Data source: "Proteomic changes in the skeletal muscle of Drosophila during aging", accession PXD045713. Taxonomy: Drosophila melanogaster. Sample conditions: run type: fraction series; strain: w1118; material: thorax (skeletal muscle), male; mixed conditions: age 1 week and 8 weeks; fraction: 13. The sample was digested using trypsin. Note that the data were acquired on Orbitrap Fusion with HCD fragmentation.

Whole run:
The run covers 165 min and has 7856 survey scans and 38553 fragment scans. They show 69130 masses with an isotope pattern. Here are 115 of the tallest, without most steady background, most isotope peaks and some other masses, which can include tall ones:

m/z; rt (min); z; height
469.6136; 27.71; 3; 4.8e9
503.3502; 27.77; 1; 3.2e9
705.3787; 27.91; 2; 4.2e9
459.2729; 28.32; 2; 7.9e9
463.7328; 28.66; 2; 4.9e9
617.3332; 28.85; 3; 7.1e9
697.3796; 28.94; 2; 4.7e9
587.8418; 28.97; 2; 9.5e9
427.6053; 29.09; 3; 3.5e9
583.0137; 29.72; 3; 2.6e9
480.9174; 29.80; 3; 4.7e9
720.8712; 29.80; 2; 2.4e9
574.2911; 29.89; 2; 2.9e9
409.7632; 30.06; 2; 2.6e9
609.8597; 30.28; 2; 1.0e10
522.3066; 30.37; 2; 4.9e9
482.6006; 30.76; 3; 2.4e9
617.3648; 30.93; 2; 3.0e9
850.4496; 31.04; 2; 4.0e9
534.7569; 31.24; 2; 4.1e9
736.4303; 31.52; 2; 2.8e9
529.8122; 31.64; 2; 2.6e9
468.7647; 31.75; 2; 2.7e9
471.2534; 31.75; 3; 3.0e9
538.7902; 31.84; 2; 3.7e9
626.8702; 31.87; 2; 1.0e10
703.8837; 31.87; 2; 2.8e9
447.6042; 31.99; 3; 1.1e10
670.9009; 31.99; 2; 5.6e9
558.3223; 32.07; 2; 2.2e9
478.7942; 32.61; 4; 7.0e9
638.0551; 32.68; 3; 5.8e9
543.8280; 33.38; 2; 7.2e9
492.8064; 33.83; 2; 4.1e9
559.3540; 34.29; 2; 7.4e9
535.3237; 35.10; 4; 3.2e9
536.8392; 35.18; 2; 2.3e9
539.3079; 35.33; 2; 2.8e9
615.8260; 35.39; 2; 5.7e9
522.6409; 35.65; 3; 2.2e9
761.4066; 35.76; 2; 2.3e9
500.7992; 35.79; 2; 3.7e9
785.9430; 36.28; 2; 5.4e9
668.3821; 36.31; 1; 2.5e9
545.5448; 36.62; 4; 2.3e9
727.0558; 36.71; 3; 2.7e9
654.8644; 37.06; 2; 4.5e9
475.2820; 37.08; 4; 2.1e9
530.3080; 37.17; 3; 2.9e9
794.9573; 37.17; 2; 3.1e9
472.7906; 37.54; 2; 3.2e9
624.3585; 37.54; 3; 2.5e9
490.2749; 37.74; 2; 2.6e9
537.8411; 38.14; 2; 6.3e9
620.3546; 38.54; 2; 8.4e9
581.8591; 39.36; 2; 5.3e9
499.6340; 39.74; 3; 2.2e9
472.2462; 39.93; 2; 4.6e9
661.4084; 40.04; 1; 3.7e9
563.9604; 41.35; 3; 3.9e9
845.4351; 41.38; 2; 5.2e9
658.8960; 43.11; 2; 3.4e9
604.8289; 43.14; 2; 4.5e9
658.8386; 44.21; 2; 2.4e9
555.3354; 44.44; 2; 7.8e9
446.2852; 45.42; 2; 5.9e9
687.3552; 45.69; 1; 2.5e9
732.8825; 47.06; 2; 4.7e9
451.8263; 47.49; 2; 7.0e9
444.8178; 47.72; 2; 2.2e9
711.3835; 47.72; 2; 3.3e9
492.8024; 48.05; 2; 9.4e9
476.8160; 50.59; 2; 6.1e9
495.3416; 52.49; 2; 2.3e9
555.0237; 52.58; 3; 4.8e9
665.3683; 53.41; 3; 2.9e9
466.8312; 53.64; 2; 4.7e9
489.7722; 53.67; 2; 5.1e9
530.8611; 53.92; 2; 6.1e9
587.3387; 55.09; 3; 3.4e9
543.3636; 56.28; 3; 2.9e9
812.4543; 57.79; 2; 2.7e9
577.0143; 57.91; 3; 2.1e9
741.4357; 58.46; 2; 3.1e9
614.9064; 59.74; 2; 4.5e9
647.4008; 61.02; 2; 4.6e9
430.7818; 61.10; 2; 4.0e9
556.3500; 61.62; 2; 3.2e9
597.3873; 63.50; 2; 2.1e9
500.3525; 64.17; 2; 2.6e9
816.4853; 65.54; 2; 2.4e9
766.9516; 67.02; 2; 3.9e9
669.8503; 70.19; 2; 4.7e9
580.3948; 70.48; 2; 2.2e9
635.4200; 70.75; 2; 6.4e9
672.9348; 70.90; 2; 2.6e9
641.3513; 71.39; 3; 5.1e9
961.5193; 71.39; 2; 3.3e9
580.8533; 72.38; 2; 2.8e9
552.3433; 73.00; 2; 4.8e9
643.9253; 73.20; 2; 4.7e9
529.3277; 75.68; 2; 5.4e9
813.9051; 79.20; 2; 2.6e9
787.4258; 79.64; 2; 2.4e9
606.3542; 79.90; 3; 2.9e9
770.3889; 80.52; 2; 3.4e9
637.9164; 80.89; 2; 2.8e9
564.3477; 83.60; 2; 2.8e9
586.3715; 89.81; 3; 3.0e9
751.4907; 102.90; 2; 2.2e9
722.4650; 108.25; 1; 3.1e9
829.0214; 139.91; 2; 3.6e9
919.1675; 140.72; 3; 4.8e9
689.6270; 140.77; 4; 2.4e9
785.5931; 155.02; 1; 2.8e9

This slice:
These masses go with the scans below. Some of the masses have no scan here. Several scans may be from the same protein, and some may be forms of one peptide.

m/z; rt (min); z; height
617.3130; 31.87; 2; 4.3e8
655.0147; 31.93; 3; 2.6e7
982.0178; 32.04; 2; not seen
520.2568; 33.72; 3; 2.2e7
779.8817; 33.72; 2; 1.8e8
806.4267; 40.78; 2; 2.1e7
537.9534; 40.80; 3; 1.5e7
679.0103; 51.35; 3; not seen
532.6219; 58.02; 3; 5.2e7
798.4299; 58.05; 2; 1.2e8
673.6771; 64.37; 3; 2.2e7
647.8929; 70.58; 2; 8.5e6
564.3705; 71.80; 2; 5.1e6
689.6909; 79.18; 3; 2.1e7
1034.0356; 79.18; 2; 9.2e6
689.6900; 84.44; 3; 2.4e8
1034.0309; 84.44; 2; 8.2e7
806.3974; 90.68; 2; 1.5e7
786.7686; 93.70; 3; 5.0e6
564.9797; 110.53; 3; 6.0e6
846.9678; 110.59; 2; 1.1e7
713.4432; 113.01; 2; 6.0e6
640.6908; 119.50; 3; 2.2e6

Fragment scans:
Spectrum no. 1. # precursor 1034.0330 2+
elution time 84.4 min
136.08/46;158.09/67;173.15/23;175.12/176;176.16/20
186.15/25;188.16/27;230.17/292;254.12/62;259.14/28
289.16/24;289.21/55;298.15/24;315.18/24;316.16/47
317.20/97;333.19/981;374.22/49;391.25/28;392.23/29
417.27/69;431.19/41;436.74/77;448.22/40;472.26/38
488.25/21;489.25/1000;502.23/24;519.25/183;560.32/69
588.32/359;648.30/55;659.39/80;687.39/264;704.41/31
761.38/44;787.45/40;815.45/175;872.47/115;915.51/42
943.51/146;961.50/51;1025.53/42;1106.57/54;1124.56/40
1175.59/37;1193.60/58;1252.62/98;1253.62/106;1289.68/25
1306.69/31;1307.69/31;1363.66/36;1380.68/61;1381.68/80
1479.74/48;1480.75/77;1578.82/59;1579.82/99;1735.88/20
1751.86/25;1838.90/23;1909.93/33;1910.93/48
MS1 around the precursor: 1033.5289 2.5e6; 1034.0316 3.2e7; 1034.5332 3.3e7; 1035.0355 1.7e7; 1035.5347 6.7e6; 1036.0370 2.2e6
Best match: [TMT6plex]-SGDVVQGAYSLIEADGTR - 99%
Protein: Cuticular protein 64Aa (Cpr64Aa, Q9VZG2)
Labelled peaks: Y immonium (136.08), y1-NH3 (158.09), y1 (175.12), tag ion (230.17), y2-NH3 (259.14), a1 (289.21), y3-H2O (315.18), y3-NH3 (316.16), b1 (317.20), y3 (333.19), b2 (374.22), y4-NH3 (431.19), y4 (448.22), b3 (489.25), y5-NH3 (502.23), y5 (519.25), a4 (560.32), b4 (588.32), y6 (648.30), a5 (659.39), b5 (687.39), y7 (761.38), a6 (787.45), b6 (815.45), b7 (872.47), a8 (915.51), b8 (943.51), y9 (961.50), prec-NH3++ (1025.53), b9 (1106.57), y10 (1124.56), b10-H2O (1175.59), b10 (1193.60), y12 (1252.62), y12 M+1 (1253.62), b11 (1306.69), b11 M+1 (1307.69), y13-NH3 (1363.66), y13 (1380.68), y13 M+1 (1381.68), y14 (1479.74), y14 M+1 (1480.75), y15 (1578.82), y15 M+1 (1579.82)

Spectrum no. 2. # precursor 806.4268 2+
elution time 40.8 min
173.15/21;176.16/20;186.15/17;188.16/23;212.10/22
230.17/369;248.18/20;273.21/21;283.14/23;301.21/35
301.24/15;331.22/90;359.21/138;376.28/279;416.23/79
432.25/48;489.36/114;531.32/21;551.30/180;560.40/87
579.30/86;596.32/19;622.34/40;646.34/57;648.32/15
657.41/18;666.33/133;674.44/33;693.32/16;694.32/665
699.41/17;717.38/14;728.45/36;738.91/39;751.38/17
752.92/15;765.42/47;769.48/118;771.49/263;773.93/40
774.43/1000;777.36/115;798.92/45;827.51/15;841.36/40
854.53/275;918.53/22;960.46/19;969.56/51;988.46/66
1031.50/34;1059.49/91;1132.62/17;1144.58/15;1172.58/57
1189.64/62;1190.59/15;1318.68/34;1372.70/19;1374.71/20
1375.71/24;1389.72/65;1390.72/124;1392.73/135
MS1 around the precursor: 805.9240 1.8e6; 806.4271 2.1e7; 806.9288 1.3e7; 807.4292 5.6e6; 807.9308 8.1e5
Best match: [TMT6plex]-EGYDM[Oxidation]PNALK[TMT6plex] - 99%
Protein: Uncharacterized protein, isoform H (CG17926, M9NFP8)
Labelled peaks: tag ion (230.17), internal-PNA (283.14), a1 (331.22), b1 (359.21), y1 (376.28), b2 (416.23), y2 (489.36), a3 (551.30), y3 (560.40), b3 (579.30), y4-NH3 (657.41), a4 (666.33), y4 (674.44), b4 (694.32), y5 (771.49), prec-CH4SO++ (774.43), b5-CH4SO (777.36), b5 (841.36), y6-CH4SO (854.53), y6 (918.53), y7-CH4SO (969.56), b7-CH4SO (988.46), b8-CH4SO (1059.49), y8-CH4SO (1132.62), b9-CH4SO (1172.58), y9-CH4SO (1189.64)

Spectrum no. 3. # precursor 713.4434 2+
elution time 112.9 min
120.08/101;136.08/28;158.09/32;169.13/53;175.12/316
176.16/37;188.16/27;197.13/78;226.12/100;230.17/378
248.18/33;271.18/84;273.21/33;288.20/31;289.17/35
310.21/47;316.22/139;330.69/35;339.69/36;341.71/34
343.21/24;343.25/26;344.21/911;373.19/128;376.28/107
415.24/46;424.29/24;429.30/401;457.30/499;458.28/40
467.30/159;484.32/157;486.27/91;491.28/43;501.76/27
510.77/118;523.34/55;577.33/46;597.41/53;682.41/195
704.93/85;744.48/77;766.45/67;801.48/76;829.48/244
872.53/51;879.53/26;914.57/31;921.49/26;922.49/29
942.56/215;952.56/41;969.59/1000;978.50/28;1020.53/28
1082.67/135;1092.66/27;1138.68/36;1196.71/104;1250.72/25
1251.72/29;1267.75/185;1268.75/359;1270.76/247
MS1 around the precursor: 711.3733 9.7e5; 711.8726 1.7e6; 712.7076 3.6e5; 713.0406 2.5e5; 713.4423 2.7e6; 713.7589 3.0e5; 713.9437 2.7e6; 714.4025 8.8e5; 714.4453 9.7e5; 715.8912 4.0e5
Best match: [TMT6plex]-NIPQFLPVLR - 99%
Protein: BLOC-1-related complex subunit 5 (BORCS5, Q9VYT1)
Labelled peaks: F immonium (120.08), y1-NH3 (158.09), internal-PV-CO (169.13), y1 (175.12), internal-PV (197.13), internal-PQ (226.12), tag ion (230.17), y2-NH3 (271.18), y2 (288.20), internal-LPV (310.21), a1 (316.22), b1 (344.21), internal-PQF (373.19), a2 (429.30), b2 (457.30), y4-NH3 (467.30), y4 (484.32), internal-IPQF (486.27), y5 (597.41), b4 (682.41), prec-NH3++ (704.93), y6 (744.48), a5 (801.48), b5 (829.48), y7 (872.53), a6 (914.57), b6 (942.56), y8-NH3 (952.56), y8 (969.59), y9 (1082.67), b8 (1138.68)

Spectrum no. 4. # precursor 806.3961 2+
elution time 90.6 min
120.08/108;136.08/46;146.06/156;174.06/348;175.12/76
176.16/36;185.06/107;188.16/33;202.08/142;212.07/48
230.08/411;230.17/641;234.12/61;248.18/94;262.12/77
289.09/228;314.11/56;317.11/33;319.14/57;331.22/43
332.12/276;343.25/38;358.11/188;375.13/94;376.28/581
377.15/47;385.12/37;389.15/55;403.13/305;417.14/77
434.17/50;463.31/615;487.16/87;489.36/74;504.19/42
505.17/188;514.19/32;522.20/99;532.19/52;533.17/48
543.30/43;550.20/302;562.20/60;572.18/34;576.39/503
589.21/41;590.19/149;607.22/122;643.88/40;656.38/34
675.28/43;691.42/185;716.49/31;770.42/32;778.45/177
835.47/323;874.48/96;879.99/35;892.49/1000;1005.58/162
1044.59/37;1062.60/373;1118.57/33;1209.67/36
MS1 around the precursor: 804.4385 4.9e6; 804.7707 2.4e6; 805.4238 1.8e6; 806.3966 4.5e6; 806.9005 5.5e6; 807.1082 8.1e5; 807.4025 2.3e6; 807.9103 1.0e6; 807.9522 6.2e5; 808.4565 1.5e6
Best match: [Acetyl]-MDNFGLGGSDLSK[TMT6plex] - 99%
Protein: GH08677p (nmd, Q9VL02)
Labelled peaks: F immonium (120.08), a1 (146.06), b1 (174.06), internal-GGS (202.08), internal-DN (230.08), tag ion (230.17), internal-NF-CO (234.12), internal-NF (262.12), b2 (289.09), internal-GGSD (317.11), internal-NFG (319.14), a3 (375.13), y1 (376.28), internal-DNF (377.15), b3-H2O (385.12), b3 (403.13), internal-DNFG (434.17), y2 (463.31), a4 (522.20), b4-H2O (532.19), b4-NH3 (533.17), b4 (550.20), y3 (576.39), b5-H2O (589.21), b5-NH3 (590.19), b5 (607.22), y4 (691.42), y5 (778.45), y6 (835.47), y7-H2O (874.48), y7 (892.49), y8 (1005.58), y9-H2O (1044.59), y9 (1062.60), y10 (1209.67)

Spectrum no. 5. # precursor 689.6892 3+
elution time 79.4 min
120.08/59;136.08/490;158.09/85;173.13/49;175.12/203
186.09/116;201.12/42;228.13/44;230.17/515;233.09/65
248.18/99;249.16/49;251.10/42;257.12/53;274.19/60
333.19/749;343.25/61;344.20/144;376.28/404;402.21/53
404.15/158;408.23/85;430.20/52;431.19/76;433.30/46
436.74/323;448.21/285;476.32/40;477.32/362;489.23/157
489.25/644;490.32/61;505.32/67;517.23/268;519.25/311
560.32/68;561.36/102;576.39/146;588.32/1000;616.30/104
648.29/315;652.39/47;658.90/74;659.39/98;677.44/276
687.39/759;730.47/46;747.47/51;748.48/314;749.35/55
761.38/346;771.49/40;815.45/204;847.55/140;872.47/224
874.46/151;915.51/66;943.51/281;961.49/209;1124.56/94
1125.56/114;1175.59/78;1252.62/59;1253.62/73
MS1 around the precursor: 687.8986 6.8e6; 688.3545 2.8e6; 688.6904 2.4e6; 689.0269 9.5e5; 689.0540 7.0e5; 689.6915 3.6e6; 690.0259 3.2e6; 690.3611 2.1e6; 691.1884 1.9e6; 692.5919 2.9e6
The same neutral mass as scan 1, at another charge, but 5 min earlier. The peaks in common include that scan's y3, y4, y5, y6, y7, y9, y10 and y12.
Best match: [TMT6plex]-SGDVVQGAYSLIEADGTR - 99%
Protein: Cuticular protein 64Aa (Cpr64Aa, Q9VZG2)
Labelled peaks: Y immonium (136.08), y1-NH3 (158.09), internal-SL-CO (173.13), y1 (175.12), internal-QG (186.09), internal-SL (201.12), internal-VQ (228.13), tag ion (230.17), internal-YS-H2O (233.09), internal-YS (251.10), internal-QGA (257.12), y3 (333.19), y4-H2O (430.20), y4-NH3 (431.19), y4 (448.21), b3 (489.25), y5 (519.25), a4 (560.32), b4 (588.32), y6 (648.29), a5 (659.39), b5 (687.39), y7 (761.38), b6 (815.45), b7 (872.47), y8 (874.46), a8 (915.51), b8 (943.51), y9 (961.49), y10 (1124.56), y10 M+1 (1125.56), b10-H2O (1175.59), y12 (1252.62), y12 M+1 (1253.62)

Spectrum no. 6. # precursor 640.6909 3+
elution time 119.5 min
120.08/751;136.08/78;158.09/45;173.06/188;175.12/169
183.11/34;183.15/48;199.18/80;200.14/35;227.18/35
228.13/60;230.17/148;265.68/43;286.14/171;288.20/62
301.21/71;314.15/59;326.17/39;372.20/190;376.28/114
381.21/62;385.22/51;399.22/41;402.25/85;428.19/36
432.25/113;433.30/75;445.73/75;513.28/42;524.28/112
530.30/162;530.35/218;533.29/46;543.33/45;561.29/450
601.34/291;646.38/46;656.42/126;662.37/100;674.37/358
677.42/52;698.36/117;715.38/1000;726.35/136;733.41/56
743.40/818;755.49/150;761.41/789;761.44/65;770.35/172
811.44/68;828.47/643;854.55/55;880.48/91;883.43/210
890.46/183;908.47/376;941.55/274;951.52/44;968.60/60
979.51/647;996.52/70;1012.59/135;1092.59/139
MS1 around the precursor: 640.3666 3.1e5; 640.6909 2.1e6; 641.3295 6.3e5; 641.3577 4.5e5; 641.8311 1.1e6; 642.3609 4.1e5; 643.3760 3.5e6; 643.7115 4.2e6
Best match: [TMT6plex]-AMELSFALINAQNIR - 99%
Protein: AP-1 complex subunit gamma (AP-1gamma, Q7KVR8)
Labelled peaks: F immonium (120.08), y1-NH3 (158.09), y1 (175.12), internal-LI-CO (199.18), internal-IN-CO (200.14), internal-LI (227.18), internal-IN (228.13), tag ion (230.17), y2 (288.20), b1 (301.21), internal-NAQ (314.15), y3-NH3 (385.22), y3 (402.25), internal-NAQN (428.19), b2 (432.25), y4-NH3 (513.28), y4 (530.30), a3 (533.29), b3 (561.29), y5 (601.34), a4 (646.38), b4 (674.37), y6-NH3 (698.36), y6 (715.38), a5 (733.41), b5-H2O (743.40), b5 (761.41), y7-NH3 (811.44), y7 (828.47), a6 (880.48), b6-H2O (890.46), b6 (908.47), y8 (941.55), a7 (951.52), b7 (979.51), y9 (1012.59), b8 (1092.59)

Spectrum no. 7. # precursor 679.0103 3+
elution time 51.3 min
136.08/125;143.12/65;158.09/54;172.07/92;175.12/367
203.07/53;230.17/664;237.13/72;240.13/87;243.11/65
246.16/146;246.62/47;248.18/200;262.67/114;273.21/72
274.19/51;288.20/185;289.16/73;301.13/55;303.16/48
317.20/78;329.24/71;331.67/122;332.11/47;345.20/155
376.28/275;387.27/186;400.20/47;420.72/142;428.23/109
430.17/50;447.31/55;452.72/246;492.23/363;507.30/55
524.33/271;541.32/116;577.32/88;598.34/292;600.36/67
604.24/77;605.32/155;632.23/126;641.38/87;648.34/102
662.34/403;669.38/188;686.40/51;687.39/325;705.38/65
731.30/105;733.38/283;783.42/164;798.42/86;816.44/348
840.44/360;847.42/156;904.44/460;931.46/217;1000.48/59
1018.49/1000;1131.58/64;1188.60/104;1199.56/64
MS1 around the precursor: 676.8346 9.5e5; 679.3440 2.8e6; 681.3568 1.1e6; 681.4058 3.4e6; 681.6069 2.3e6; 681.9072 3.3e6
Best match: [TMT6plex]-DM[Oxidation]LGANGISDEYHVIR - 99%
Protein: glutaryl-CoA dehydrogenase (ETF) (152078_at, Q9VMC6)
Labelled peaks: Y immonium (136.08), y1-NH3 (158.09), internal-NG (172.07), y1 (175.12), internal-SD (203.07), tag ion (230.17), internal-HV (237.13), internal-GAN (243.11), y4++ (262.67), y2 (288.20), internal-YH (301.13), a1 (317.20), internal-SDE (332.11), b1 (345.20), y3 (387.27), internal-YHV (400.20), b2-CH4SO (428.23), internal-EYH (430.17), b2 (492.23), y4-NH3 (507.30), y4 (524.33), b3-CH4SO (541.32), a3 (577.32), b4-CH4SO (598.34), b3 (605.32), b4 (662.34), b5-CH4SO (669.38), y5 (687.39), a5 (705.38), b5 (733.38), b6-CH4SO (783.42), y6-H2O (798.42), y6 (816.44), b7-CH4SO (840.44), b6 (847.42), b7 (904.44), y7 (931.46), y8 (1018.49), y9 (1131.58), y10 (1188.60)

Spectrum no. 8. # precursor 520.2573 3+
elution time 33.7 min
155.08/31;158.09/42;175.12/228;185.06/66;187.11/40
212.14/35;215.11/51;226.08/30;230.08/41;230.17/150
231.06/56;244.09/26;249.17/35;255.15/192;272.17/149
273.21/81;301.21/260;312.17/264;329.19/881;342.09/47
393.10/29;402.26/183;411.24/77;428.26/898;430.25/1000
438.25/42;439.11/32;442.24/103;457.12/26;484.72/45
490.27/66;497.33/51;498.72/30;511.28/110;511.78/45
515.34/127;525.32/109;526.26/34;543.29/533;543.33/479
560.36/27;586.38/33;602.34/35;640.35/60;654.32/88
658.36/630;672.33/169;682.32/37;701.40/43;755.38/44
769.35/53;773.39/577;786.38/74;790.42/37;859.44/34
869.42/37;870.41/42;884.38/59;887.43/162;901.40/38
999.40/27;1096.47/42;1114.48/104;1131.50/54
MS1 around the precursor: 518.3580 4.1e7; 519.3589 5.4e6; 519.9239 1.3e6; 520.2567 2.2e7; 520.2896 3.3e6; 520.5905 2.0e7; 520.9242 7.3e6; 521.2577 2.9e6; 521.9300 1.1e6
Best match: [TMT6plex]-AELDDNEDVGPR - 99%
Protein: Uncharacterized protein, isoform H (CG17926, M9NFP8)
Labelled peaks: internal-GP (155.08), y1-NH3 (158.09), y1 (175.12), internal-NE-H2O (226.08), internal-DN (230.08), tag ion (230.17), internal-DD (231.06), internal-NE (244.09), y2-NH3 (255.15), y2 (272.17), a1 (273.21), b1 (301.21), y3-NH3 (312.17), y3 (329.19), a2 (402.26), y4-NH3 (411.24), y4 (428.26), b2 (430.25), a3 (515.34), b3-H2O (525.32), y5-NH3 (526.26), y5 (543.29), b3 (543.33), b4-H2O (640.35), y6-H2O (654.32), b4 (658.36), y6 (672.33), b5-H2O (755.38), y7-NH3 (769.35), b5 (773.39), y7 (786.38), a6 (859.44), b6-H2O (869.42), b6-NH3 (870.41), y8-NH3 (884.38), b6 (887.43), y8 (901.40), y9-NH3 (999.40), b8-NH3 (1114.48), b8 (1131.50)

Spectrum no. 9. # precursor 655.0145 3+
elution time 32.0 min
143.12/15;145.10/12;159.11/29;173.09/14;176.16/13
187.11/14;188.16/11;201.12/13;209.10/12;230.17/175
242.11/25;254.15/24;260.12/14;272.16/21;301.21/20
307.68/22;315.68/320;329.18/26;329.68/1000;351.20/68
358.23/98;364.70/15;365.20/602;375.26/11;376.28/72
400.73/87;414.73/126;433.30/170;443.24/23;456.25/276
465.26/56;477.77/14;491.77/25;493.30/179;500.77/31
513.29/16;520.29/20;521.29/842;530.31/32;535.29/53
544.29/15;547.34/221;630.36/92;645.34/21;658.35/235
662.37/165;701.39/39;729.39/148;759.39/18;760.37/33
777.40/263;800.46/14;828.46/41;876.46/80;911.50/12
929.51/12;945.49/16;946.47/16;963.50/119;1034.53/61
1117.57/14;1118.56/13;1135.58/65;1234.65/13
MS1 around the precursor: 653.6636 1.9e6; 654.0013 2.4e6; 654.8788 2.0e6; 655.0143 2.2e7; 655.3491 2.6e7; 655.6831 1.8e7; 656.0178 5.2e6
Best match: [TMT6plex]-AGYHAVTASVDDNGK[TMT6plex] - 99%
Protein: Fondue, isoform B (fon, Q9VIX7)
Labelled peaks: internal-TA-CO (145.10), internal-SV-CO (159.11), internal-TA (173.09), internal-SV (187.11), internal-VT (201.12), internal-HA (209.10), tag ion (230.17), internal-TAS-H2O (242.11), internal-AVT-H2O (254.15), internal-TAS (260.12), internal-AVT (272.16), b1 (301.21), b4++ (329.68), b2 (358.23), b5++ (365.20), y1 (376.28), b6++ (414.73), y2 (433.30), b7-H2O++ (456.25), b7++ (465.26), b8-H2O++ (491.77), a3 (493.30), b8++ (500.77), b3 (521.29), y3-NH3 (530.31), b9-H2O++ (535.29), b9++ (544.29), y3 (547.34), a4 (630.36), y4-NH3 (645.34), b4 (658.35), y4 (662.37), a5 (701.39), b5 (729.39), y5-H2O (759.39), y5-NH3 (760.37), y5 (777.40), a6 (800.46), b6 (828.46), y6 (876.46), b7-H2O (911.50), b7 (929.51), y7-H2O (945.49), y7-NH3 (946.47), y7 (963.50), y8 (1034.53), y9-H2O (1117.57), y9-NH3 (1118.56), y9 (1135.58), y10 (1234.65)

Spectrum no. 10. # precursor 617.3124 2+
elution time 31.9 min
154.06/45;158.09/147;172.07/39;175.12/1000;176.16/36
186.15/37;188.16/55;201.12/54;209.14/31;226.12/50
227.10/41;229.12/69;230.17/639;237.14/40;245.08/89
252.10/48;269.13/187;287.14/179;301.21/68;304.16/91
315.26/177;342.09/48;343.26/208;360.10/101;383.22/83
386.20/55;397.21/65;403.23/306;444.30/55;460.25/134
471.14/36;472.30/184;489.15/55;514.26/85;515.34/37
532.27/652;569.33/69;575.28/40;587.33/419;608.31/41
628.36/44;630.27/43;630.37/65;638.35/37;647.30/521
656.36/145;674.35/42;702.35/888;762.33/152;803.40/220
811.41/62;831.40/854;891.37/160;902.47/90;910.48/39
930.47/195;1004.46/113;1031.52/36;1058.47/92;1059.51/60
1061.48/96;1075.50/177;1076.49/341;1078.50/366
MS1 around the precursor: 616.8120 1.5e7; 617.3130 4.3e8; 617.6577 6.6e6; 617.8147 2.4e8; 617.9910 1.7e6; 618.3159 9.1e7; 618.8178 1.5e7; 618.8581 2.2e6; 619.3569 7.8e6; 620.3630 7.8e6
Best match: [TMT6plex]-LEDDEVER - 99%
Protein: Uncharacterized protein, isoform H (CG17926, M9NFP8)
Labelled peaks: y1-NH3 (158.09), y1 (175.12), internal-EV-CO (201.12), internal-EV (229.12), tag ion (230.17), internal-ED (245.08), y2-NH3 (287.14), y2 (304.16), a1 (315.26), internal-EDD-H2O (342.09), b1 (343.26), internal-EDD (360.10), y3-NH3 (386.20), y3 (403.23), a2 (444.30), b2 (472.30), internal-EDDE (489.15), y4-H2O (514.26), y4 (532.27), b3 (587.33), prec-H2O++ (608.31), y5-NH3 (630.27), y5 (647.30), b4 (702.35), y6 (762.33), a5 (803.40), b5 (831.40), y7 (891.37), a6 (902.47), b6 (930.47), a7 (1031.52), b7 (1059.51)
Probable second peptide in the scan: [TMT6plex]-APGNSHFVHVDVGER/3 at m/z 617.32, with y4 (460.25), b4 (569.33), y5 (575.28), b5 (656.36), y6 (674.35), y7 (811.41), y8 (910.48)

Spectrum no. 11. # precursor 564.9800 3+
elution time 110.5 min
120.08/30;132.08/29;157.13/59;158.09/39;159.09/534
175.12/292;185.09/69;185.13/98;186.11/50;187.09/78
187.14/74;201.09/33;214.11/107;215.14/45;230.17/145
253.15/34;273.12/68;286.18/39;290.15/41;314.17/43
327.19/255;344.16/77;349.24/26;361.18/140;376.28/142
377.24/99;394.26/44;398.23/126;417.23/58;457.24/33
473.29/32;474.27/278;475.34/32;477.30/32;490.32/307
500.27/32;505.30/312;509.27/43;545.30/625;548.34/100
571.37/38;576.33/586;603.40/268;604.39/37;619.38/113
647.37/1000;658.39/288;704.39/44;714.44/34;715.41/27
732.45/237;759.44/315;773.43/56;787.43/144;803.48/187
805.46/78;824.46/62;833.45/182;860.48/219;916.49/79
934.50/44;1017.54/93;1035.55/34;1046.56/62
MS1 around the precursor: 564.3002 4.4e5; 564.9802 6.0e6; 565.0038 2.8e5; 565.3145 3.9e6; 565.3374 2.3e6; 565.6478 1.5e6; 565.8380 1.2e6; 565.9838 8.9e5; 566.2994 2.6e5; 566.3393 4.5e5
Best match: [TMT6plex]-FQAAWTTLALADR - 99%
Protein: Crossveinless d (cv-d, Q9VF24)
Labelled peaks: F immonium (120.08), internal-LA-CO (157.13), y1-NH3 (158.09), W immonium (159.09), y1 (175.12), internal-LA (185.13), internal-TL-CO (187.14), internal-TL (215.14), tag ion (230.17), y2-NH3 (273.12), internal-TLA (286.18), y2 (290.15), y3-NH3 (344.16), a1 (349.24), y3 (361.18), b1 (377.24), y4-NH3 (457.24), y4 (474.27), a2 (477.30), b2 (505.30), y5 (545.30), a3 (548.34), b3 (576.33), a4 (619.38), b4 (647.37), y6 (658.39), y7 (759.44), a5 (805.46), b5 (833.45), y8 (860.48), b6-H2O (916.49), b6 (934.50), b7-H2O (1017.54), b7 (1035.55), y9 (1046.56)

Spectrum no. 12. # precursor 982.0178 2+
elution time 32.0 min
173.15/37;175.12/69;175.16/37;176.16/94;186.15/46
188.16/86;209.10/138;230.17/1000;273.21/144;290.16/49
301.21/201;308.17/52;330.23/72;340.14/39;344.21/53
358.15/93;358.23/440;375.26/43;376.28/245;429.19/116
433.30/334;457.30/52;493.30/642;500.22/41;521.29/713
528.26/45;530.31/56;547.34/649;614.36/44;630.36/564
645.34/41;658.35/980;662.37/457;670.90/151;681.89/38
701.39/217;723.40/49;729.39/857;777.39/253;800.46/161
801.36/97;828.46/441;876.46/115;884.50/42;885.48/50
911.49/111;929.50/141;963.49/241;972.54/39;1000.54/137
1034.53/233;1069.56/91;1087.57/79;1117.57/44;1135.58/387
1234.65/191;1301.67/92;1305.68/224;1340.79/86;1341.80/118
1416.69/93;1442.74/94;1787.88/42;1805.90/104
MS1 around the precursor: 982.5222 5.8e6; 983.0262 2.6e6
The same neutral mass as scan 9, at another charge and at about the same time. The peaks in common include that scan's y3, y4, y5, y6, y7, y8, y9 and y10.
Best match: [TMT6plex]-AGYHAVTASVDDNGK[TMT6plex] - 99%
Protein: Fondue, isoform B (fon, Q9VIX7)
Labelled peaks: internal-HA (209.10), tag ion (230.17), a1 (273.21), b1 (301.21), internal-HAV (308.17), a2 (330.23), internal-GYH (358.15), b2 (358.23), y1 (376.28), internal-GYHA (429.19), y2 (433.30), a3 (493.30), b3 (521.29), y3-NH3 (530.31), y3 (547.34), a4 (630.36), y4-NH3 (645.34), b4 (658.35), y4 (662.37), a5 (701.39), b5 (729.39), y5 (777.39), a6 (800.46), b6 (828.46), y6 (876.46), b7-H2O (911.49), b7 (929.50), y7 (963.49), a8 (972.54), b8 (1000.54), y8 (1034.53), b9-H2O (1069.56), b9 (1087.57), y9-H2O (1117.57), y9 (1135.58), y10 (1234.65), b11 (1301.67), y11 (1305.68), b12 (1416.69), y12 (1442.74)

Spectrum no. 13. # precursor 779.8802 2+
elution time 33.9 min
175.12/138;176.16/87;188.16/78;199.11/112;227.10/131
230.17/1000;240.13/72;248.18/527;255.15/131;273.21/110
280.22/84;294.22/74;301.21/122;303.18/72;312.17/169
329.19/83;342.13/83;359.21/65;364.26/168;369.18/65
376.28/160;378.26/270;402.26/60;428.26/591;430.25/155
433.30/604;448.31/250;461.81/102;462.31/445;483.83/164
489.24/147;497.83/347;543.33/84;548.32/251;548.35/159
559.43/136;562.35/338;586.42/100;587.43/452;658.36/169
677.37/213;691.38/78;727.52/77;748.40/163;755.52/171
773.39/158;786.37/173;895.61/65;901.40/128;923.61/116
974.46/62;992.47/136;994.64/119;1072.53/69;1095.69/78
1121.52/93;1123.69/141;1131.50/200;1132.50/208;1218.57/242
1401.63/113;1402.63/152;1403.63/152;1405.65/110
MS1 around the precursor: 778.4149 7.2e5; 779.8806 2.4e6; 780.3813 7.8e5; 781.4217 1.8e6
The same neutral mass as scan 8, in a different charge state and at about the same time. Shared peaks include scan 8's b4, b5, b8, y1, y3, y4, y7 and y8.
Best match: [TMT6plex]-AELDDNEDVGPR - 99%
Protein: Uncharacterized protein, isoform H (CG17926, M9NFP8)
Labelled peaks: y1 (175.12), tag ion (230.17), y2-NH3 (255.15), a1 (273.21), b1 (301.21), y3-NH3 (312.17), y3 (329.19), internal-DVGP (369.18), a2 (402.26), y4 (428.26), b2 (430.25), b3 (543.33), b4 (658.36), b5 (773.39), y7 (786.37), y8 (901.40), b8 (1131.50), b8 M+1 (1132.50)

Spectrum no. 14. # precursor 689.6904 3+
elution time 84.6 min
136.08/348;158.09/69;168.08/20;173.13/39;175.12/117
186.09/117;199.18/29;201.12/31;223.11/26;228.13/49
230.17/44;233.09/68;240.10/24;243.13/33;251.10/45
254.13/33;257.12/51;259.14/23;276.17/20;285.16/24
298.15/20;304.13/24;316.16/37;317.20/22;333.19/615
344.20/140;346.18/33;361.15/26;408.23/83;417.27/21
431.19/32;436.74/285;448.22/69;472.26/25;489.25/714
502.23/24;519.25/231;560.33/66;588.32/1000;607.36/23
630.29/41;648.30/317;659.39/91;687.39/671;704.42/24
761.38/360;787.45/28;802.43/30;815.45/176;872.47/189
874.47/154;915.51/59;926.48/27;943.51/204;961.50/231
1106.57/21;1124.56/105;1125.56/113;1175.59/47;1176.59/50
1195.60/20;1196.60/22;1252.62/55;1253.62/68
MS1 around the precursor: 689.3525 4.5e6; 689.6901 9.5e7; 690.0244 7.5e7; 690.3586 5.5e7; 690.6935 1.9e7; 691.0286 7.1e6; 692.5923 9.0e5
The same neutral mass as scan 1, at another charge and at about the same time. Shared peaks include scan 1's y3, y4, y5, y6, y7, y9, y10 and y12.
Best match: [TMT6plex]-SGDVVQGAYSLIEADGTR - 99%
Protein: Cuticular protein 64Aa (Cpr64Aa, Q9VZG2)
Labelled peaks: Y immonium (136.08), y1-NH3 (158.09), internal-SL-CO (173.13), y1 (175.12), internal-QG (186.09), internal-SL (201.12), internal-YS-CO (223.11), internal-VQ (228.13), tag ion (230.17), internal-YS-H2O (233.09), internal-IE (243.13), internal-YS (251.10), internal-QGA (257.12), y2-NH3 (259.14), y2 (276.17), internal-VQG (285.16), y3-NH3 (316.16), b1 (317.20), y3 (333.19), y4-NH3 (431.19), y4 (448.22), b3 (489.25), y5-NH3 (502.23), y5 (519.25), a4 (560.33), b4 (588.32), y6-H2O (630.29), y6 (648.30), a5 (659.39), b5 (687.39), y7 (761.38), a6 (787.45), b6 (815.45), b7 (872.47), y8 (874.47), a8 (915.51), b8-NH3 (926.48), b8 (943.51), y9 (961.50), b9 (1106.57), y10 (1124.56), y10 M+1 (1125.56), b10-H2O (1175.59), b10-H2O M+1 (1176.59), y11 (1195.60), y11 M+1 (1196.60), y12 (1252.62), y12 M+1 (1253.62)

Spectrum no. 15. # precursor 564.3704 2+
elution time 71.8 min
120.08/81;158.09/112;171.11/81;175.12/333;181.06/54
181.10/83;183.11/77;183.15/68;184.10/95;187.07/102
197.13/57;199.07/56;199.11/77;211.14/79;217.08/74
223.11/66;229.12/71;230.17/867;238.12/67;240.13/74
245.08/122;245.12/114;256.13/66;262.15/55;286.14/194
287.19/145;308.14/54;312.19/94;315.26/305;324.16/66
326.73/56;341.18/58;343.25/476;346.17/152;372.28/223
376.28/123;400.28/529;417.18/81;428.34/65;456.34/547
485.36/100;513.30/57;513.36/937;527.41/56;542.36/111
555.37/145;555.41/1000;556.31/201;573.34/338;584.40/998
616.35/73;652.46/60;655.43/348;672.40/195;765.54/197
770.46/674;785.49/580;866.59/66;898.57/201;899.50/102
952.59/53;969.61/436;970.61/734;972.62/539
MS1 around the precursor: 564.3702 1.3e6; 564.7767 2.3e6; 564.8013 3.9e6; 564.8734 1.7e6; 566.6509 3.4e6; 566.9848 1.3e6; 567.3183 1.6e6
Best match: [TMT6plex]-IIVPITSR - 99%
Protein: Replication factor C subunit 2 (Rfc37, Q9VX15)
Labelled peaks: y1-NH3 (158.09), y1 (175.12), tag ion (230.17), y2-NH3 (245.12), y2 (262.15), internal-PIT (312.19), a1 (315.26), b1 (343.25), y3-NH3 (346.17), a2 (428.34), b2 (456.34), a3 (527.41), prec-H2O++ (555.37), b3 (555.41), y5-NH3 (556.31), y5 (573.34), b4 (652.46), y6 (672.40), b5 (765.54), y7 (785.49), b6 (866.59)

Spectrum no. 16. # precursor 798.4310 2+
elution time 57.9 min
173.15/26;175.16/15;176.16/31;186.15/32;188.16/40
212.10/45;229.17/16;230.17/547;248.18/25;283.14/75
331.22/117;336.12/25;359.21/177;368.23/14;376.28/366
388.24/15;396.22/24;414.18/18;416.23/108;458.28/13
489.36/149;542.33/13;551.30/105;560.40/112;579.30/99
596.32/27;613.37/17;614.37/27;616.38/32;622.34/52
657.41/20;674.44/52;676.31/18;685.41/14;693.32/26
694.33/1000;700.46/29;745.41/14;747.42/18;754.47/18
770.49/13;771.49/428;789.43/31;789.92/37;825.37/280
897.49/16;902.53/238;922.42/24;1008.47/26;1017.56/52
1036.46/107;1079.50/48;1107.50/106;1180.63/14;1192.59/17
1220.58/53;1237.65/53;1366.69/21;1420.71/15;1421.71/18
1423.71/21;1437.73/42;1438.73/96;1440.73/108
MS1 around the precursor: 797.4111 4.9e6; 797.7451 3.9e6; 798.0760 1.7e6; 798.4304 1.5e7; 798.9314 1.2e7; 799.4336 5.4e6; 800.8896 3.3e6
Relative to scan 2, this peptide measures about 15.99 Da lighter. Shared peaks include that scan's b2, b3, b4, y1, y2, y3, y4 and y5. Moved by the same mass: that scan's b5 to 825.37, y6 to 902.53.
Best match: [TMT6plex]-EGYDMPNALK[TMT6plex] - 99%
Protein: Uncharacterized protein, isoform H (CG17926, M9NFP8)
Labelled peaks: internal-PN (212.10), tag ion (230.17), internal-PNA (283.14), a1 (331.22), internal-GYD (336.12), b1 (359.21), y1 (376.28), a2 (388.24), internal-PNAL (396.22), internal-MPNA (414.18), b2 (416.23), y2 (489.36), a3 (551.30), y3 (560.40), b3 (579.30), y4-NH3 (657.41), y4 (674.44), b4-H2O (676.31), b4 (694.33), y5-NH3 (754.47), y5 (771.49), prec-H2O++ (789.43), prec-NH3++ (789.92), b5 (825.37), y6 (902.53), b6 (922.42), a7 (1008.47), y7 (1017.56), b7 (1036.46), a8 (1079.50), b8 (1107.50), y8 (1180.63), a9 (1192.59), b9 (1220.58), y9 (1237.65)

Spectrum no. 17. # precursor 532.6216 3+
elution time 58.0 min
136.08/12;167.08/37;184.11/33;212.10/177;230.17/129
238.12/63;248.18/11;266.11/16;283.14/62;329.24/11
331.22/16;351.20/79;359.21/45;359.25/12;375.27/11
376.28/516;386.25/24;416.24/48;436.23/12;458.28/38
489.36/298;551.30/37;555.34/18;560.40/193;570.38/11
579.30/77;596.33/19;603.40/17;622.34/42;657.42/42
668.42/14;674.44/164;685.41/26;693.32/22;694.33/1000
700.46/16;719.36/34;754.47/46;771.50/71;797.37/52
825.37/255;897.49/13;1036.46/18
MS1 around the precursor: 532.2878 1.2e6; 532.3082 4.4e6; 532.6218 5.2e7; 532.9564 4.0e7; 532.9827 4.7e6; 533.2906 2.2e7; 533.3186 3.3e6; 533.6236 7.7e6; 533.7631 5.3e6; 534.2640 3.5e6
Same neutral mass as scan 16, in a different charge state and at about the same time. Recurring here: that scan's b4, b5, b7, y1, y2, y3, y4 and y5.
Best match: [TMT6plex]-EGYDMPNALK[TMT6plex] - 99%
Protein: Uncharacterized protein, isoform H (CG17926, M9NFP8)
Labelled peaks: Y immonium (136.08), internal-PN-CO (184.11), internal-PN (212.10), tag ion (230.17), internal-PNA (283.14), a1 (331.22), b1 (359.21), y1-NH3 (359.25), y1 (376.28), y5++ (386.25), b2 (416.24), y2 (489.36), a3 (551.30), y3 (560.40), b3 (579.30), y4-NH3 (657.42), y4 (674.44), b4 (694.33), y5-NH3 (754.47), y5 (771.50), a5 (797.37), b5 (825.37), b7 (1036.46)

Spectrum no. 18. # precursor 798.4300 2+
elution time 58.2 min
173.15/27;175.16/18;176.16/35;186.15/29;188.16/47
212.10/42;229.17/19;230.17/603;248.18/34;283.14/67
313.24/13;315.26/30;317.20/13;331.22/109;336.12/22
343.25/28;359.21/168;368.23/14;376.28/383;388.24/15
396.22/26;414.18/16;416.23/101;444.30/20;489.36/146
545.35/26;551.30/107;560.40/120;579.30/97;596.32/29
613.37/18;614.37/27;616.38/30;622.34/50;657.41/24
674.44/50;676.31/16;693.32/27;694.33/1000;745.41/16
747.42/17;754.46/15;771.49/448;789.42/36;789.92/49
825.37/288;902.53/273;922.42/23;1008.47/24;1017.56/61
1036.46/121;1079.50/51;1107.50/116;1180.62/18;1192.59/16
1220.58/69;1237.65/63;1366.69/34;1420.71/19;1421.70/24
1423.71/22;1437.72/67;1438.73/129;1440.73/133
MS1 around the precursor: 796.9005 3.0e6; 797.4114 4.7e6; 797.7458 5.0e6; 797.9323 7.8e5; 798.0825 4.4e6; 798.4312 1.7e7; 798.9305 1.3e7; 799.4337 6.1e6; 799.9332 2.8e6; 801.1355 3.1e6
Same precursor as scan 16 and at about the same time. The peaks in common include scan 16's y2, y3, y4, y5, y6, y7, y8 and y9.
Best match: [TMT6plex]-EGYDMPNALK[TMT6plex] - 99%
Protein: Uncharacterized protein, isoform H (CG17926, M9NFP8)
Labelled peaks: internal-PN (212.10), tag ion (230.17), internal-PNA (283.14), a1 (331.22), internal-GYD (336.12), b1 (359.21), y1 (376.28), a2 (388.24), internal-PNAL (396.22), internal-MPNA (414.18), b2 (416.23), y2 (489.36), a3 (551.30), y3 (560.40), b3 (579.30), y4-NH3 (657.41), y4 (674.44), b4-H2O (676.31), b4 (694.33), y5-NH3 (754.46), y5 (771.49), prec-H2O++ (789.42), prec-NH3++ (789.92), b5 (825.37), y6 (902.53), b6 (922.42), a7 (1008.47), y7 (1017.56), b7 (1036.46), a8 (1079.50), b8 (1107.50), y8 (1180.62), a9 (1192.59), b9 (1220.58), y9 (1237.65)

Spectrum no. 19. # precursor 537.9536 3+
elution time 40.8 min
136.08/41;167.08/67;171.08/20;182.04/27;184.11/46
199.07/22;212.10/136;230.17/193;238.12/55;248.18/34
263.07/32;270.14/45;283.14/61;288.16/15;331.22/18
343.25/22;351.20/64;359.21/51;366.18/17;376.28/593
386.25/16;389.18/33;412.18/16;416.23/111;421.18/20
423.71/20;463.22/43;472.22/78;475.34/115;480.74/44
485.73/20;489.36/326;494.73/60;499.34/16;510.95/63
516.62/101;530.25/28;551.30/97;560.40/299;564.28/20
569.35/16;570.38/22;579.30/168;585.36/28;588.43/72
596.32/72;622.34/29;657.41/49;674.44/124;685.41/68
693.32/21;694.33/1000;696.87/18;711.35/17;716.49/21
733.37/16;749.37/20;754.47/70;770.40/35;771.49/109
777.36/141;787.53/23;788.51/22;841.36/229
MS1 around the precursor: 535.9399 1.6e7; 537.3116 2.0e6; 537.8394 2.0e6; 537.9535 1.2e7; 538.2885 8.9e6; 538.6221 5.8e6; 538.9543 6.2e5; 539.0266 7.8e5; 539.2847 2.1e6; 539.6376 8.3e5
Same neutral mass as scan 2, in a different charge state and at about the same time. Recurring here: scan 2's b3, b4, b5, y1, y2, y3, y4 and y5.
Best match: [TMT6plex]-EGYDM[Oxidation]PNALK[TMT6plex] - 99%
Protein: Uncharacterized protein, isoform H (CG17926, M9NFP8)
Labelled peaks: Y immonium (136.08), internal-PN-CO (184.11), internal-PN (212.10), tag ion (230.17), internal-DM[Oxidation] (263.07), internal-PNA (283.14), a1 (331.22), b1 (359.21), y1 (376.28), y5++ (386.25), b2 (416.23), y2 (489.36), prec-CH4SO+++ (516.62), a3 (551.30), y3 (560.40), b3 (579.30), y4-NH3 (657.41), y4 (674.44), b4 (694.33), y5-NH3 (754.47), y5 (771.49), b5-CH4SO (777.36), b5 (841.36)

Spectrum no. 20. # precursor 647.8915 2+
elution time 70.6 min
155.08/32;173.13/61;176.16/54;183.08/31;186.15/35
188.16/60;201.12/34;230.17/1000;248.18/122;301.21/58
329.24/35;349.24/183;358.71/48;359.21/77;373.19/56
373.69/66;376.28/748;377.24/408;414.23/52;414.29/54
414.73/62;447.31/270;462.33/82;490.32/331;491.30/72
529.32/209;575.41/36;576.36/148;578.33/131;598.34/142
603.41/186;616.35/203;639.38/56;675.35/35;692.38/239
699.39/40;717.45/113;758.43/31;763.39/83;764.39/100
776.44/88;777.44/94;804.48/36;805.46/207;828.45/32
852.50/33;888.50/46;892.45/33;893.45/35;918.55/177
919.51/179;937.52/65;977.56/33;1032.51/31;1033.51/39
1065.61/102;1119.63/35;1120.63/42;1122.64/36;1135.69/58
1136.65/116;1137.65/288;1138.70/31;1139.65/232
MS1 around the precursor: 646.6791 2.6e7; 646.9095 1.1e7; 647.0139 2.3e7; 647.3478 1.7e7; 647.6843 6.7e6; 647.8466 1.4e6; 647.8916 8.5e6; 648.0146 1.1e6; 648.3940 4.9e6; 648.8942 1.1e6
Best match: [TMT6plex]-FLLNSDK[TMT6plex] - 99%
Protein: AP-1 complex subunit gamma (AP-1gamma, Q7KVR8)
Labelled peaks: tag ion (230.17), a1 (349.24), y1 (376.28), b1 (377.24), a2 (462.33), b2 (490.32), y2 (491.30), a3 (575.41), y3 (578.33), b3 (603.41), prec-NH3++ (639.38), y4-NH3 (675.35), y4 (692.38), b4 (717.45), b5 (804.48), y5 (805.46), y6 (918.55), b6 (919.51)
Probable second peptide in the scan: [TMT6plex]-ALDSM[Oxidation]QASLEAEAK[TMT6plex]/3 at m/z 646.68, with b2 (414.29), y2 (447.31), b3 (529.32), y3 (576.36), b4 (616.35), b5 (763.39), y5 (776.44)

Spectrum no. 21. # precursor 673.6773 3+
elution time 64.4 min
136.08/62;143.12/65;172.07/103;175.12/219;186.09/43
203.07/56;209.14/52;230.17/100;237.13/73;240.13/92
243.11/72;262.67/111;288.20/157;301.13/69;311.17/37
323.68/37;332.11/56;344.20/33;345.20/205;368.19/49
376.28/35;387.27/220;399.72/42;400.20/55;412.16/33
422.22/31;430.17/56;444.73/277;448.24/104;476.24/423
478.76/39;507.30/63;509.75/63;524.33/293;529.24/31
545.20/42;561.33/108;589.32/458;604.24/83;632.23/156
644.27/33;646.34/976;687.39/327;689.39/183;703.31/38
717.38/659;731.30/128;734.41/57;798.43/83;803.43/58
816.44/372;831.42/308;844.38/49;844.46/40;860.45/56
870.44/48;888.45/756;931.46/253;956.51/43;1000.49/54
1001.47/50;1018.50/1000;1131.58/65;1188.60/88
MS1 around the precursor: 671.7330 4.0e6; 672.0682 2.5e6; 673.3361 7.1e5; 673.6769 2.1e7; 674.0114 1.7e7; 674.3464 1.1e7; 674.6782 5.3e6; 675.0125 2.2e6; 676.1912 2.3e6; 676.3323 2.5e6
Against scan 7, the neutral mass is about 16.00 Da lighter. Recurring here: scan 7's y4, y4++, y5, y6, y7, y8, y9 and y10. Moved by the same mass: scan 7's b2 to 476.24, b3 to 589.32, b4 to 646.34, b5 to 717.38, b6 to 831.42.
Best match: [TMT6plex]-DMLGANGISDEYHVIR - 99%
Protein: glutaryl-CoA dehydrogenase (ETF) (152078_at, Q9VMC6)
Labelled peaks: Y immonium (136.08), internal-NG (172.07), y1 (175.12), internal-AN (186.09), internal-SD (203.07), internal-HV-CO (209.14), tag ion (230.17), internal-HV (237.13), internal-GAN (243.11), y4++ (262.67), y2 (288.20), internal-YH (301.13), internal-SDE (332.11), y5++ (344.20), b1 (345.20), y3 (387.27), y6-H2O++ (399.72), internal-YHV (400.20), internal-EYH-H2O (412.16), internal-EYH (430.17), a2 (448.24), b2 (476.24), y4-NH3 (507.30), y8++ (509.75), y4 (524.33), internal-EYHV (529.24), internal-DEYH (545.20), a3 (561.33), b3 (589.32), b4 (646.34), y5 (687.39), a5 (689.39), b5 (717.38), y6-H2O (798.43), a6 (803.43), y6 (816.44), b6 (831.42), a7 (860.45), b7-H2O (870.44), b7 (888.45), y7 (931.46), y8-H2O (1000.49), y8-NH3 (1001.47), y8 (1018.50), y9 (1131.58), y10 (1188.60)

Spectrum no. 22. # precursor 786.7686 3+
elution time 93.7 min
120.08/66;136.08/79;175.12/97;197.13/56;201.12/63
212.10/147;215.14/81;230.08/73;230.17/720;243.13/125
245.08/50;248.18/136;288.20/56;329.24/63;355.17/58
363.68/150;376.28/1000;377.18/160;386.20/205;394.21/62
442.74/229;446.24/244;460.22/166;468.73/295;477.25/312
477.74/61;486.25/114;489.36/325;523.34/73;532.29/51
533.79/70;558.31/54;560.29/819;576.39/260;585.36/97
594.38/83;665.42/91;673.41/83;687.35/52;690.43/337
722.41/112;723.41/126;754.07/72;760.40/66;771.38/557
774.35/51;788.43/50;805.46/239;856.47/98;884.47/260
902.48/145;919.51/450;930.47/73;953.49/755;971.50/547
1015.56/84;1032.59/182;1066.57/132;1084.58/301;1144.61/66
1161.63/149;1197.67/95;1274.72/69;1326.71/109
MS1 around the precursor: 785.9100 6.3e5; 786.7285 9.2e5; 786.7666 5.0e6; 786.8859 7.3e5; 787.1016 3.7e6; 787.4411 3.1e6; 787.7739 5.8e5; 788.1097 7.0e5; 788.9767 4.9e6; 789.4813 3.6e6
Best match: [TMT6plex]-TDNPNLSIIEINDNSIK[TMT6plex] - 99%
Protein: RE12073p (Trabd, Q9VG01)
Labelled peaks: internal-LS (201.12), internal-NP (212.10), internal-IE-CO (215.14), internal-DN (230.08), tag ion (230.17), internal-IE (243.13), y1 (376.28), b2 (446.24), y2 (489.36), a3 (532.29), b3 (560.29), y3 (576.39), y4-NH3 (673.41), y4 (690.43), b5 (771.38), y5-NH3 (788.43), y5 (805.46), a6 (856.47), b6 (884.47), y6-NH3 (902.48), y6 (919.51), b7-H2O (953.49), b7 (971.50), y7-NH3 (1015.56), y7 (1032.59), b8-H2O (1066.57), b8 (1084.58), y8-NH3 (1144.61), y8 (1161.63), b9 (1197.67), y9 (1274.72), b10 (1326.71)

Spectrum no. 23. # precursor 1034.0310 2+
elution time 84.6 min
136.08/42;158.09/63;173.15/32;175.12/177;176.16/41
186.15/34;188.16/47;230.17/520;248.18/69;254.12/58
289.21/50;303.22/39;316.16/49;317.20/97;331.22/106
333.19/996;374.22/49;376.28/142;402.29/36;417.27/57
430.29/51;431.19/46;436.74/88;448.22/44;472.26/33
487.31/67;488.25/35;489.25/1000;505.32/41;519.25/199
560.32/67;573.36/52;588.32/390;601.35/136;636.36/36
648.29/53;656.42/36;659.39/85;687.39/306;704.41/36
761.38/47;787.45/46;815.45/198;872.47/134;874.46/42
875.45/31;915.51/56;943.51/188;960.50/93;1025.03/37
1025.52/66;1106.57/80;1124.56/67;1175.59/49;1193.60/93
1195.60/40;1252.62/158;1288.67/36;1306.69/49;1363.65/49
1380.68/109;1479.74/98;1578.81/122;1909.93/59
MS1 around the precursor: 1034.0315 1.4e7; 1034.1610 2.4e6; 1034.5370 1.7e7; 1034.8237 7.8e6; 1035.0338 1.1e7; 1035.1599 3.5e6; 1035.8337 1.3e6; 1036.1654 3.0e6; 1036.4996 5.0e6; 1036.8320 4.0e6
Same neutral mass as scan 5, at another charge, but 5 min later. Recurring here: that scan's y3, y4, y5, y6, y7, y8, y10 and y12.
Best match: [TMT6plex]-SGDVVQGAYSLIEADGTR - 99%
Protein: Cuticular protein 64Aa (Cpr64Aa, Q9VZG2)
Labelled peaks: Y immonium (136.08), y1-NH3 (158.09), y1 (175.12), tag ion (230.17), a1 (289.21), y3-NH3 (316.16), b1 (317.20), y3 (333.19), b2 (374.22), y4-NH3 (431.19), y4 (448.22), b3 (489.25), y5 (519.25), a4 (560.32), b4 (588.32), y6 (648.29), a5 (659.39), b5 (687.39), y7 (761.38), a6 (787.45), b6 (815.45), b7 (872.47), y8 (874.46), a8 (915.51), b8 (943.51), prec-H2O++ (1025.03), prec-NH3++ (1025.52), b9 (1106.57), y10 (1124.56), b10-H2O (1175.59), b10 (1193.60), y11 (1195.60), y12 (1252.62), b11-H2O (1288.67), b11 (1306.69), y13-NH3 (1363.65), y13 (1380.68), y14 (1479.74), y15 (1578.81)

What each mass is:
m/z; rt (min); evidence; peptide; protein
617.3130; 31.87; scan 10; [TMT6plex]-LEDDEVER; Uncharacterized protein, isoform H (M9NFP8)
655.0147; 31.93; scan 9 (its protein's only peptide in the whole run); [TMT6plex]-AGYHAVTASVDDNGK[TMT6plex]; fon (rests on one peptide)
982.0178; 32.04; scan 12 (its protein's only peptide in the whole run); [TMT6plex]-AGYHAVTASVDDNGK[TMT6plex]; fon (rests on one peptide)
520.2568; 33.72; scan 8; [TMT6plex]-AELDDNEDVGPR; Uncharacterized protein, isoform H (M9NFP8)
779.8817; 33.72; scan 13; [TMT6plex]-AELDDNEDVGPR; Uncharacterized protein, isoform H (M9NFP8)
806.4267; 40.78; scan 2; [TMT6plex]-EGYDM[Oxidation]PNALK[TMT6plex]; Uncharacterized protein, isoform H (M9NFP8)
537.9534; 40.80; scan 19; [TMT6plex]-EGYDM[Oxidation]PNALK[TMT6plex]; Uncharacterized protein, isoform H (M9NFP8)
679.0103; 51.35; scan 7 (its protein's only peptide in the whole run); [TMT6plex]-DM[Oxidation]LGANGISDEYHVIR; glutaryl-CoA dehydrogenase (ETF) (Q9VMC6) (rests on one peptide)
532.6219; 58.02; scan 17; [TMT6plex]-EGYDMPNALK[TMT6plex]; Uncharacterized protein, isoform H (M9NFP8)
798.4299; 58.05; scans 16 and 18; [TMT6plex]-EGYDMPNALK[TMT6plex]; Uncharacterized protein, isoform H (M9NFP8)
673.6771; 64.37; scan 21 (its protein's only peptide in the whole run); [TMT6plex]-DMLGANGISDEYHVIR; glutaryl-CoA dehydrogenase (ETF) (Q9VMC6) (rests on one peptide)
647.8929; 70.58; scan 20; [TMT6plex]-FLLNSDK[TMT6plex]; AP-1gamma
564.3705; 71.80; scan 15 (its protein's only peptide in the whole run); [TMT6plex]-IIVPITSR; Rfc37 (rests on one peptide)
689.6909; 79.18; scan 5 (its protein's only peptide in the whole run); [TMT6plex]-SGDVVQGAYSLIEADGTR; Cpr64Aa (rests on one peptide)
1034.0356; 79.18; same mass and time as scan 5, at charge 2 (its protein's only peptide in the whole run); [TMT6plex]-SGDVVQGAYSLIEADGTR; Cpr64Aa (rests on one peptide)
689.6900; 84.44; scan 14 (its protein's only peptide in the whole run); [TMT6plex]-SGDVVQGAYSLIEADGTR; Cpr64Aa (rests on one peptide)
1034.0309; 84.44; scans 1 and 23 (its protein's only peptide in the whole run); [TMT6plex]-SGDVVQGAYSLIEADGTR; Cpr64Aa (rests on one peptide)
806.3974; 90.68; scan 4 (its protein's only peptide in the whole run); [Acetyl]-MDNFGLGGSDLSK[TMT6plex]; nmd (rests on one peptide)
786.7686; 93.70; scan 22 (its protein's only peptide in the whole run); [TMT6plex]-TDNPNLSIIEINDNSIK[TMT6plex]; Trabd (rests on one peptide)
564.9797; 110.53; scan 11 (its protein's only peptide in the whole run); [TMT6plex]-FQAAWTTLALADR; cv-d (rests on one peptide)
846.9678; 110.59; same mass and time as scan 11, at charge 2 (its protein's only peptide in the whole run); [TMT6plex]-FQAAWTTLALADR; cv-d (rests on one peptide)
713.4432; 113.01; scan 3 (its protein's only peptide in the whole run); [TMT6plex]-NIPQFLPVLR; BORCS5 (rests on one peptide)
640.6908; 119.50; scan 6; [TMT6plex]-AMELSFALINAQNIR; AP-1gamma

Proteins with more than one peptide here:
- Scans 2, 8, 10, 13, 16, 17, 18 and 19: 3 peptides of Uncharacterized protein, isoform H (CG17926, M9NFP8). These scans cover residues 1355-1364, 1601-1612 and 2007-2014 of its 2540 residues.
- Scans 6 and 20: 2 peptides of AP-1 complex subunit gamma (AP-1gamma, Q7KVR8). These scans cover residues 363-369 and 412-426 of its 982 residues.